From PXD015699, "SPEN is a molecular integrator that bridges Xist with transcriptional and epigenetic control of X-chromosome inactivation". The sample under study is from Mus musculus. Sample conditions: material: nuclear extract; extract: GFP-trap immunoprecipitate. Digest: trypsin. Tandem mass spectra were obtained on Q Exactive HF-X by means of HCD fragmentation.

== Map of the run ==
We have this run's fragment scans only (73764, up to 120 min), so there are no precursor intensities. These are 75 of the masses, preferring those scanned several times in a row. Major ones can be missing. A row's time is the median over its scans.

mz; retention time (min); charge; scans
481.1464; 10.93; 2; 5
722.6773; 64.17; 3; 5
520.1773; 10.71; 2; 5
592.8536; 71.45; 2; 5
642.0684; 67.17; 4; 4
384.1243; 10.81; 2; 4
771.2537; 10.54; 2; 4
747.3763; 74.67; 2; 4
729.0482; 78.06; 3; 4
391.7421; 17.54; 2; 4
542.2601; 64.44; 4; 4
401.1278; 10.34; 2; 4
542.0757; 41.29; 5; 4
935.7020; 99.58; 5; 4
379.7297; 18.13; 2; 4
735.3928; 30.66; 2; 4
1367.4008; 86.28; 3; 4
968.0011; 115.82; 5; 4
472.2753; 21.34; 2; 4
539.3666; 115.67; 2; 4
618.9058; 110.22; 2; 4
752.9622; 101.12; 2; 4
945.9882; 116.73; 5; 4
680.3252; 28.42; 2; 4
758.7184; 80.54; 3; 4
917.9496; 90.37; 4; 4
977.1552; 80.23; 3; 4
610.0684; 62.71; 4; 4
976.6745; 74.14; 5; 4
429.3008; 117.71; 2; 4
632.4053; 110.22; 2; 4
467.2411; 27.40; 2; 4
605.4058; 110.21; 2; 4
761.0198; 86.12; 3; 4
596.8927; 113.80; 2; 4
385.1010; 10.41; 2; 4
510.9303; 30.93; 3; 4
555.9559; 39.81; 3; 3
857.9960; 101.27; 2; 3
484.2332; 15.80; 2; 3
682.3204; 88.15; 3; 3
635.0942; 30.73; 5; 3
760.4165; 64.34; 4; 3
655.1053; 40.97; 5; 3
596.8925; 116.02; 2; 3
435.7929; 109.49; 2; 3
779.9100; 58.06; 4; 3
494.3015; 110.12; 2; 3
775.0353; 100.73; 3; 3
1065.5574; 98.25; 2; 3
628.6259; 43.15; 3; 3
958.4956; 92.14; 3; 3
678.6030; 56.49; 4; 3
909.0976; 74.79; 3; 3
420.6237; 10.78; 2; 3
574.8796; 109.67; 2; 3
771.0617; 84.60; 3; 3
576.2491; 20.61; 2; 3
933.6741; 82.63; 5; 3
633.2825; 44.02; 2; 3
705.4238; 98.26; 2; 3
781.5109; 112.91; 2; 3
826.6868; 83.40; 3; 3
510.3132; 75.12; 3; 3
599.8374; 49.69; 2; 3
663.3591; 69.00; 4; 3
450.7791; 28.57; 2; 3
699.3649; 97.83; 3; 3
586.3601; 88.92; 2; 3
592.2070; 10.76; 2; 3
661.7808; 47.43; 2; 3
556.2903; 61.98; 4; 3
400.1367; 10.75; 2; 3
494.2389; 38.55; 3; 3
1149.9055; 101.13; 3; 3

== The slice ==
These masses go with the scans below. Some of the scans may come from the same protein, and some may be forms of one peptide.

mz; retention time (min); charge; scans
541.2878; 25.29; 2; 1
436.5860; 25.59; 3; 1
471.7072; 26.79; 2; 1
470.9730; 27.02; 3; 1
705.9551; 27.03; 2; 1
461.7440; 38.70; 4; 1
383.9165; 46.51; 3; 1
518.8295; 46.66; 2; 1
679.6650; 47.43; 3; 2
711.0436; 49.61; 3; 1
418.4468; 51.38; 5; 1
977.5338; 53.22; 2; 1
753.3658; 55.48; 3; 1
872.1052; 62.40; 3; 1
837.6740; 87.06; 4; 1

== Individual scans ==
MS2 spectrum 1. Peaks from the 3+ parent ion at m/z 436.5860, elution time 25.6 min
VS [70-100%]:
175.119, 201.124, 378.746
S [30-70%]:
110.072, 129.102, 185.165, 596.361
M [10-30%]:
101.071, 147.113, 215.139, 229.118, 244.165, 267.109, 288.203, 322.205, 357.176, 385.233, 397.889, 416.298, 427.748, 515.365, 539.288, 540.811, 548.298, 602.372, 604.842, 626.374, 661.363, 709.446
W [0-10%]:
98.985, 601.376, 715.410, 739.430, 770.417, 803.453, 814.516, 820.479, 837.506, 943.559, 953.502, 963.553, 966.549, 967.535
Ion assignments:
y_1 +R: 175.12
y_2 +L: 288.20
y_3 +K: 416.30
y_4 +V: 515.37
y_7 +EAV: 814.52
y_8 +E: 943.56
y_9(2+) +H: 540.81
y_10(2+) +Q: 604.84
immonium Q: 101.07
immonium H: 110.07
Proposed sequence: VQHEEAVVKLR
Estimated confidence: 99%
Alternative assignments: -
Protein: Structural maintenance of chromosomes protein 4 (Smc4, Q8CG47)

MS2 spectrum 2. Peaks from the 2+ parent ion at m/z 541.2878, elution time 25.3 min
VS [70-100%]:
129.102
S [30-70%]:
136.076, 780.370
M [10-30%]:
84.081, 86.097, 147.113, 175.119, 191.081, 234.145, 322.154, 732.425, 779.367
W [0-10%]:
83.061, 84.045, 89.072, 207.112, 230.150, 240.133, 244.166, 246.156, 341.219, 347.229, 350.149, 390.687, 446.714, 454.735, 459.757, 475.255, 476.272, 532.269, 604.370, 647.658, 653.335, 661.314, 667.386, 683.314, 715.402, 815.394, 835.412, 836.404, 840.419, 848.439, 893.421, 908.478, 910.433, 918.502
Ion assignments:
y_1 +K: 147.11
y_2 +S: 234.15
y_3 +I: 347.23
y_4 +E: 476.27
y_5 +K: 604.37
y_6 +Q: 732.43
y_7 +W: 918.50
y_7(2+): 459.76
b_2 +YW: 350.15
b_6: 848.44
y_1-H2O: 129.10
y_6-NH3: 715.40
a_2: 322.15
immonium E-H2O: 84.05
immonium K-NH3: 84.08
immonium L/I: 86.10
immonium Y: 136.08
Proposed sequence: YWQKEISK
Estimated confidence: 99%
Alternative assignments: -
Protein: Structural maintenance of chromosomes protein 4 (Smc4, Q8CG47)

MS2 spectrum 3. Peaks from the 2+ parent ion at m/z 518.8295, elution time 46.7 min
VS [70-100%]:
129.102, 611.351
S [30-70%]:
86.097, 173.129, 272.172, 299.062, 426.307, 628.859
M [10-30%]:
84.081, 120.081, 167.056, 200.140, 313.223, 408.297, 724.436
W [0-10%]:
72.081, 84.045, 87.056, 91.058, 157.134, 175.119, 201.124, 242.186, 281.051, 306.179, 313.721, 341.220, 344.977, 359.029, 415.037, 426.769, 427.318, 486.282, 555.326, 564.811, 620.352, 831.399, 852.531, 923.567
Ion assignments:
y_1 +R: 175.12
y_2 +P: 272.17
y_5 +PIE: 611.35
y_5(2+): 306.18
y_6 +L: 724.44
y_7 +K: 852.53
y_7(2+): 426.77
y_8 +A: 923.57
b_3 +LAK: 313.22
b_4 +L: 426.31
b_4-H2O: 408.30
a_2: 157.13
internal AK: 200.14
internal KL: 242.19
immonium E-H2O: 84.05
immonium K-NH3: 84.08
immonium L/I: 86.10
Proposed sequence: LAKLPIEPR
Estimated confidence: 99%
Alternative assignments: -
Protein: ATP-dependent RNA helicase A (Dhx9, O70133)

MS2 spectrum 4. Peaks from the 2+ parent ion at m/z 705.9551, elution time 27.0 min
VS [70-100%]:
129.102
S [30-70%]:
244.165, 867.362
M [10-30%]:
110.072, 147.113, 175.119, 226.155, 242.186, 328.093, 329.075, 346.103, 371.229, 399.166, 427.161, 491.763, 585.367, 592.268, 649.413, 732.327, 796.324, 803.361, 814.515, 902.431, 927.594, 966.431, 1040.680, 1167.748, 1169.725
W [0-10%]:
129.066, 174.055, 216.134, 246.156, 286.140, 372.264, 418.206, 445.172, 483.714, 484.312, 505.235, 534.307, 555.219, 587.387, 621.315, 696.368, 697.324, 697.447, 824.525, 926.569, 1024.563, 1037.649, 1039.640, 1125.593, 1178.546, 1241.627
Ion assignments:
y_1 +K: 147.11
y_2 +P: 244.17
y_3 +K: 372.26
y_5 +SK: 587.39
y_7 +NI: 814.52
y_8 +I: 927.59
y_9 +L: 1040.68
y_10 +E: 1169.73
y_10(2+): 585.37
y_11(2+) +K: 649.41
b_2 +LK: 242.19
b_3 +E: 371.23
b_4 +L: 484.31
b_7 +INI: 824.53
b_10 +SKK: 1167.75
y_1-H2O: 129.10
y_2-H2O: 226.16
p-NH3(2+): 697.45
Proposed sequence: LKELINISKKPK
Estimated confidence: 99%
Alternative assignments: -
Protein: DNA-directed RNA polymerase II subunit RPB1 (Polr2a, P08775)

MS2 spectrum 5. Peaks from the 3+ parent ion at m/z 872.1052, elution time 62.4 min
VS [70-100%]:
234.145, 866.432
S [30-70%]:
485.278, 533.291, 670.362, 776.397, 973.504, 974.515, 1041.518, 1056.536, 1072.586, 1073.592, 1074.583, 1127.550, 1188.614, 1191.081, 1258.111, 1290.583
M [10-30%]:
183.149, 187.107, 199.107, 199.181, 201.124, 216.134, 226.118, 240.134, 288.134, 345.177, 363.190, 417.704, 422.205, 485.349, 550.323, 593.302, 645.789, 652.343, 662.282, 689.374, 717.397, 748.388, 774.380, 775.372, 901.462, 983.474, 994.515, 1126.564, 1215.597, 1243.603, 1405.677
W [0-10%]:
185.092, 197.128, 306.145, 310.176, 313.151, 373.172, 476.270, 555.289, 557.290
Ion assignments: none
Proposed sequence: not identified

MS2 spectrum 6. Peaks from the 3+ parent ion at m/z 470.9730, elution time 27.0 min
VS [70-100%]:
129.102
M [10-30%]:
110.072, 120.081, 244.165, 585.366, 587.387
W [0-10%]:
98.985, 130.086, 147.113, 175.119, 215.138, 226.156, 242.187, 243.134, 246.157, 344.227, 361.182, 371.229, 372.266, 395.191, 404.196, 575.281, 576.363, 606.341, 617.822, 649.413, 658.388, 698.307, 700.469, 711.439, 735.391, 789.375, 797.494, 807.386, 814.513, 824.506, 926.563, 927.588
Same neutral mass as scan 4, in a different charge state and at about the same time. The peaks in common include that scan's b_2, b_3, y_1, y_2, y_5, y_7, y_10(2+) and y_11(2+).
Ion assignments:
y_1 +K: 147.11
y_2 +P: 244.17
y_5 +SKK: 587.39
y_6 +I: 700.47
y_7 +N: 814.51
y_10(2+) +ELI: 585.37
y_11(2+) +K: 649.41
b_2 +LK: 242.19
b_3 +E: 371.23
b_6 +LIN: 711.44
y_1-H2O: 129.10
y_1-NH3: 130.09
y_2-H2O: 226.16
y_7-NH3: 797.49
y_10-H2O(2+): 576.36
internal SKK: 344.23
Proposed sequence: LKELINISKKPK
Estimated confidence: 99%
Alternative assignments: -
Protein: DNA-directed RNA polymerase II subunit RPB1 (Polr2a, P08775)

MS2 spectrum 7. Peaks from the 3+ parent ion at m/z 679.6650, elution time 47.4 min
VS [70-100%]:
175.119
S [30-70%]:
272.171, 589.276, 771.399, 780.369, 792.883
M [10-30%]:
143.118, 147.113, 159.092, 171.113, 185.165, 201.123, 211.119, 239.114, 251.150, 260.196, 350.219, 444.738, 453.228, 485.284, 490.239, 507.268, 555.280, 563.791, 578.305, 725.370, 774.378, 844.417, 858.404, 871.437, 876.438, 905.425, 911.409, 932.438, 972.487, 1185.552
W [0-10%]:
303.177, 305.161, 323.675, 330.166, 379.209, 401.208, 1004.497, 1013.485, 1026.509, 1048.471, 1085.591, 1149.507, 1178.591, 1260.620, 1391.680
Ion assignments:
y_1 +R: 175.12
y_3 +MF: 453.23
y_6 +TPE: 780.37
y_7 +M: 911.41
y_8 +H: 1048.47
y_12(2+): 774.38
y_14(2+) +FD: 905.43
b_4: 490.24
b_5(2+) +R: 323.68
b_7(2+) +LE: 444.74
b_9(2+) +TH: 563.79
b_13(2+): 792.88
b_14(2+) +M: 858.40
y_2-NH3: 305.16
b_2-NH3: 211.12
b_7-NH3: 871.44
b_8-NH3: 972.49
b_9-NH3(2+): 555.28
internal TH: 239.11
Proposed sequence: ARFDRLETHMTPEMFR
Estimated confidence: 99%
Alternative assignments: -
Protein: ATP-dependent RNA helicase A (Dhx9, O70133)

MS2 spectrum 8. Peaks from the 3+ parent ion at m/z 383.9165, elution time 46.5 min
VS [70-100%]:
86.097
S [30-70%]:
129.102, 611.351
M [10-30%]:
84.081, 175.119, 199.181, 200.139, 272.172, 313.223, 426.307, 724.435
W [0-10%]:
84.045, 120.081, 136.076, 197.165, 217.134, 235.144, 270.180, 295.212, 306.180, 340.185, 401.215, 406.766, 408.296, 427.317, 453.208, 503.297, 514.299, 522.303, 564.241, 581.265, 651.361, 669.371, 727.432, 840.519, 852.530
Against scan 3, this peptide measures about 113.08 Da heavier. Shared peaks include that scan's y_1, y_2, y_5, y_5(2+), y_6 and y_7. Shifted by that mass: scan 3's b_3 to 426.31 (b_4 here).
Ion assignments:
y_1 +R: 175.12
y_2 +P: 272.17
y_3 +E: 401.22
y_4 +I: 514.30
y_5 +P: 611.35
y_5(2+): 306.18
y_6 +L: 724.44
y_7 +K: 852.53
b_4: 426.31
b_4-H2O: 408.30
a_2: 199.18
internal AK: 200.14
internal LAK: 313.22
internal PIE: 340.19
immonium E-H2O: 84.05
immonium K-NH3: 84.08
immonium L/I: 86.10
Proposed sequence: ILAKLPIEPR
Estimated confidence: 99%
Alternative assignments: -
Protein: ATP-dependent RNA helicase A (Dhx9, O70133)

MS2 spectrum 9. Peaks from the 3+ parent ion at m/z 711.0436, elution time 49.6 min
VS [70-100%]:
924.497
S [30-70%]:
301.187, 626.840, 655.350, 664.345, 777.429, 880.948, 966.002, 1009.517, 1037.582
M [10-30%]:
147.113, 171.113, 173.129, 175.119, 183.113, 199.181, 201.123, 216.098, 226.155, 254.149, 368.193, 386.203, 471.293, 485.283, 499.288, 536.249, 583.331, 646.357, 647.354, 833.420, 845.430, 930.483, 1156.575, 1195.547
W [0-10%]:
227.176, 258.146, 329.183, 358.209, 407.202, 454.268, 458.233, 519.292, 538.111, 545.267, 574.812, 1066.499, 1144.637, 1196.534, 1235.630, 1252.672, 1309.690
Ion assignments:
y_1 +K: 147.11
y_3 +PG: 301.19
y_15(2+): 845.43
y_16(2+) +A: 880.95
y_17(2+) +V: 930.48
y_18(2+) +A: 966.00
y_19(2+) +S: 1009.52
b_2 +IS: 201.12
b_2-H2O: 183.11
b_3-H2O: 254.15
a_2: 173.13
internal SAVA: 329.18
Proposed sequence: ISAVAVAERVAYERGEEPGK
Estimated confidence: 90%
Alternative assignments: -
Protein: ATP-dependent RNA helicase A (Dhx9, O70133)
Probable co-eluting peptide: LGSQIFIKEMTR, charge 2, m/z 711.89; its peaks: b_2 171.11, y_1 175.12, b_3 258.15, b_4 386.20, b_5 499.29, y_4 536.25, b_6 646.36, y_5 664.35, y_6 777.43, y_7 924.50, y_8 1037.58, y_10 1252.67, y_11 1309.69

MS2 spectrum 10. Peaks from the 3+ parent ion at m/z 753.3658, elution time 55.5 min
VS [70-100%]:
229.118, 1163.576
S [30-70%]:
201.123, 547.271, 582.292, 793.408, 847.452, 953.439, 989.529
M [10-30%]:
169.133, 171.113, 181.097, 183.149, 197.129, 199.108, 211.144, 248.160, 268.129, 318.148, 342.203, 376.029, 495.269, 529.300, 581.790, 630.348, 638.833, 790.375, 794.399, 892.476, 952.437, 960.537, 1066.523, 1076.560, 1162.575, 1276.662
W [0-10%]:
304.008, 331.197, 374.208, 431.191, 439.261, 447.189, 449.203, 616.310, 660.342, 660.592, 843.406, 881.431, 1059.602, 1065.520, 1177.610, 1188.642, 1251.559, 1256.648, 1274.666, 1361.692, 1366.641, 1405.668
Ion assignments:
y_3 +SPK: 331.20
y_5 +PT: 529.30
y_6 +T: 630.35
y_7 +Y: 793.41
y_8 +V: 892.48
y_9 +P: 989.53
y_9(2+): 495.27
y_10 +S: 1076.56
y_11 +T: 1177.61
y_12 +P: 1274.67
y_13 +S: 1361.69
b_4: 449.20
y_12-H2O: 1256.65
b_4-H2O: 431.19
b_12-H2O: 1251.56
Proposed sequence: YSPTSPTYSPTSPVYTPTSPK
Estimated confidence: 99%
Alternative assignments: -
Protein: DNA-directed RNA polymerase II subunit RPB1 (Polr2a, P08775)
Probable co-eluting peptide: VELPLYNQPSDTK, charge 2, m/z 752.39; its peaks: b_2 229.12, y_2 248.16, b_3 342.20, y_5 547.27, y_8 952.44, y_9 1065.52, y_10 1162.58

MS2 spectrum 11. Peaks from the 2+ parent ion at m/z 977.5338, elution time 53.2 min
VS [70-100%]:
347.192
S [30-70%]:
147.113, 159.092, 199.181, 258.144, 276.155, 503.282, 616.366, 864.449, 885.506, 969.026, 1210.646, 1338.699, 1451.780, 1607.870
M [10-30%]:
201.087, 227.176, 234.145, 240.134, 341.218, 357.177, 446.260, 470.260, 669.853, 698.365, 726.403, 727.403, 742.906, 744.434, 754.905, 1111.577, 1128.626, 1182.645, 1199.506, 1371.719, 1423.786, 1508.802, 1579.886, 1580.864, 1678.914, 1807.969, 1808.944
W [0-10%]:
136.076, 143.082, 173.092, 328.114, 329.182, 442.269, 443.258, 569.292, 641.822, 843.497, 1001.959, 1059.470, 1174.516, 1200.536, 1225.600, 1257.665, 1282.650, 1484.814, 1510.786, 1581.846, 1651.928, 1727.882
Ion assignments:
y_1 +K: 147.11
y_2 +E: 276.16
y_3 +A: 347.19
y_4 +V: 446.26
y_5 +G: 503.28
y_6 +L: 616.37
y_8 +VQ: 843.50
y_10 +RE: 1128.63
y_11 +E: 1257.67
y_12 +N: 1371.72
y_13 +L: 1484.81
y_13(2+): 742.91
y_15 +NE: 1727.88
y_15(2+): 864.45
b_2 +LI: 227.18
b_3 +N: 341.22
b_4 +E: 470.26
b_9: 1111.58
b_10 +V: 1210.65
b_11 +Q: 1338.70
b_11(2+): 669.85
b_12 +L: 1451.78
b_12(2+): 726.40
b_13 +G: 1508.80
b_13(2+): 754.91
b_14 +V: 1607.87
b_15 +A: 1678.91
b_16 +E: 1807.97
y_2-H2O: 258.14
y_3-H2O: 329.18
y_7-NH3: 727.40
a_2: 199.18
a_10: 1182.65
a_12: 1423.79
a_14: 1579.89
p-NH3(2+): 969.03
internal AE-CO: 173.09
internal AE: 201.09
internal INE: 357.18
Proposed sequence: LINELNEREVQLGVAEK
Estimated confidence: 99%
Alternative assignments: -
Protein: RNA-binding motif protein, X-linked 2 (Rbmx2, Q8R0F5)

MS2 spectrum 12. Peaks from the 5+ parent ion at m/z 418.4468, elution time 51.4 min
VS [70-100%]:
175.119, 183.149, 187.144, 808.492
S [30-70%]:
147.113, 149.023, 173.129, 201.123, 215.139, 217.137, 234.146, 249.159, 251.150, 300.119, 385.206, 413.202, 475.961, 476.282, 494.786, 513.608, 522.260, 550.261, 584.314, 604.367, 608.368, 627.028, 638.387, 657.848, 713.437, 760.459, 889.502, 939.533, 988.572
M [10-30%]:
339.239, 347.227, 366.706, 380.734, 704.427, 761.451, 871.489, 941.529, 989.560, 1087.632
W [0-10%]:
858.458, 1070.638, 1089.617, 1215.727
Ion assignments:
y_1 +K: 147.11
y_2 +S: 234.15
y_3 +L: 347.23
y_5 +KE: 604.37
y_7 +GV: 760.46
y_7(2+): 380.73
y_8 +E: 889.50
y_9 +V: 988.57
y_9(2+): 494.79
y_10 +V: 1087.63
y_11 +K: 1215.73
y_11(2+): 608.37
y_13(2+) +PI: 713.44
y_13(3+): 475.96
y_17(2+): 939.53
b_4: 413.20
b_16(2+): 871.49
y_13-H2O(2+): 704.43
a_2: 183.15
a_4: 385.21
internal PSD: 300.12
internal PIK: 339.24
internal PSDLH: 550.26
Proposed sequence: LPSDLHPIKVVEGVKELSK
Estimated confidence: 99%
Alternative assignments: -
Protein: DNA-directed RNA polymerase II subunit RPB1 (Polr2a, P08775)

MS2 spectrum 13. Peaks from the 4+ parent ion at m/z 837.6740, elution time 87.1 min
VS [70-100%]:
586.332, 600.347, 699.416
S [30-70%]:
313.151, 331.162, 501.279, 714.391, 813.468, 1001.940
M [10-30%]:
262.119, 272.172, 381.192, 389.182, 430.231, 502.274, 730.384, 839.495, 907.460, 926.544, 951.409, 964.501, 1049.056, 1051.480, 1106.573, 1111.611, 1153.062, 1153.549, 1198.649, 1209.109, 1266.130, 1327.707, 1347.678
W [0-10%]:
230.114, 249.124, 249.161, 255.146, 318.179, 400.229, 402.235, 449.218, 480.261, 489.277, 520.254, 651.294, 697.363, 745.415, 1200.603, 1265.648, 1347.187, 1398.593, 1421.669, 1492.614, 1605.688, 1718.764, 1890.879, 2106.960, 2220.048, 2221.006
Ion assignments:
y_2 +PR: 272.17
y_3 +Q: 400.23
y_4 +T: 501.28
y_5 +V: 600.35
y_6 +V: 699.42
y_8 +NI: 926.54
y_16(2+): 907.46
y_21(2+): 1209.11
y_22(2+) +I: 1265.65
y_23(2+) +Y: 1347.19
b_3 +TTQ: 331.16
b_4 +V: 430.23
y_2-NH3: 255.15
b_3-H2O: 313.15
a_4: 402.24
internal TQ: 230.11
internal PQY: 389.18
internal PQYILD: 730.38
y_23(2+) 13C: 1347.68
Proposed sequence: TTQVPQYILDDFIQNDRAAECNIVVTQPR
Estimated confidence: 90%
Alternative assignments: -
Protein: ATP-dependent RNA helicase A (Dhx9, O70133)

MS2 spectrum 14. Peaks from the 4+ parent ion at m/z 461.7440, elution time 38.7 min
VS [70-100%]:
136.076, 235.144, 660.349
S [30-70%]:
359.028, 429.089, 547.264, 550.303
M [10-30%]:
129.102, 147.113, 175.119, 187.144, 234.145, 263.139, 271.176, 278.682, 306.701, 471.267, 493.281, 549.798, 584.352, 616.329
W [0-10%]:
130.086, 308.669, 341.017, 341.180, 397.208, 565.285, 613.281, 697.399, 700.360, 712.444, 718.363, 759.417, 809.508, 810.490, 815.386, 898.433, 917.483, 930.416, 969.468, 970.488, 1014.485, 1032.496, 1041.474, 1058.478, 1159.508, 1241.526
Ion assignments:
y_1 +K: 147.11
y_6: 616.33
y_6(2+): 308.67
b_7: 917.48
b_9(2+) +DP: 565.29
y_1-H2O: 129.10
y_1-NH3: 130.09
Proposed sequence: EEQRKVFDPVPDGVTK
Estimated confidence: 90%
Alternative assignments: -
Protein: ATP-dependent RNA helicase A (Dhx9, O70133)
Probable co-eluting peptide: LRNSLVTQDDYFKDK, charge 4, m/z 461.24; its peaks: b_4 471.27, b_5 584.35, y_7 930.42, y_8 1058.48

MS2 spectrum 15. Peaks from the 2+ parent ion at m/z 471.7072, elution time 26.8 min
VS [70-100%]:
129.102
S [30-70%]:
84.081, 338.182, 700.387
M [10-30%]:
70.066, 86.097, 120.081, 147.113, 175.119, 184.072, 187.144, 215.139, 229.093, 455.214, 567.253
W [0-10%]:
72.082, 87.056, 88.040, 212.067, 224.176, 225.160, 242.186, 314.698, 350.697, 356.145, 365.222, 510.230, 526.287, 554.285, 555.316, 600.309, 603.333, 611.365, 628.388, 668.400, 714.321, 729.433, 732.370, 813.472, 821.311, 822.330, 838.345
Ion assignments:
y_1 +R: 175.12
y_2 +Y: 338.18
y_4 +GD: 510.23
y_5 +G: 567.25
y_6 +F: 714.32
b_2 +NN: 229.09
b_2-NH3: 212.07
a_1: 87.06
immonium D: 88.04
immonium F: 120.08
Proposed sequence: NNFGGDYR
Estimated confidence: 99%
Alternative assignments: -
Protein: ATP-dependent RNA helicase A (Dhx9, O70133)

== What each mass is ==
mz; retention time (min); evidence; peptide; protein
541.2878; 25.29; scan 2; YWQKEISK; Smc4
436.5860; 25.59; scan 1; VQHEEAVVKLR; Smc4
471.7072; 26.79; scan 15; NNFGGDYR; Dhx9
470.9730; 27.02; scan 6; LKELINISKKPK; Polr2a
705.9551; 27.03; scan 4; LKELINISKKPK; Polr2a
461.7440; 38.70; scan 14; EEQRKVFDPVPDGVTK; Dhx9
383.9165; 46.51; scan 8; ILAKLPIEPR; Dhx9
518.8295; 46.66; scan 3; LAKLPIEPR; Dhx9
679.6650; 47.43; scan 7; ARFDRLETHMTPEMFR; Dhx9
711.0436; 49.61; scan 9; ISAVAVAERVAYERGEEPGK; Dhx9
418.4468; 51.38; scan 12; LPSDLHPIKVVEGVKELSK; Polr2a
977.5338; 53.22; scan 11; LINELNEREVQLGVAEK; Rbmx2
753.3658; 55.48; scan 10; YSPTSPTYSPTSPVYTPTSPK; Polr2a
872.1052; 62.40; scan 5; unknown; -
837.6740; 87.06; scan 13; TTQVPQYILDDFIQNDRAAECNIVVTQPR; Dhx9

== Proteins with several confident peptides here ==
- Scans 1 and 2: 2 peptides of Structural maintenance of chromosomes protein 4 (Smc4, Q8CG47). These scans cover residues 796-806 and 1032-1039 of its 1286 residues.
- Scans 3, 7, 8, 9, 13, 14 and 15: 7 peptides of ATP-dependent RNA helicase A (Dhx9, O70133). These scans cover residues 420-448, 450-469, 695-710, 782-797, 856-865 and 1332-1339 of its 1380 residues.
- Scans 4, 6, 10 and 12: 3 peptides of DNA-directed RNA polymerase II subunit RPB1 (Polr2a, P08775). These scans cover residues 1000-1018, 1124-1135 and 1888-1908 of its 1970 residues.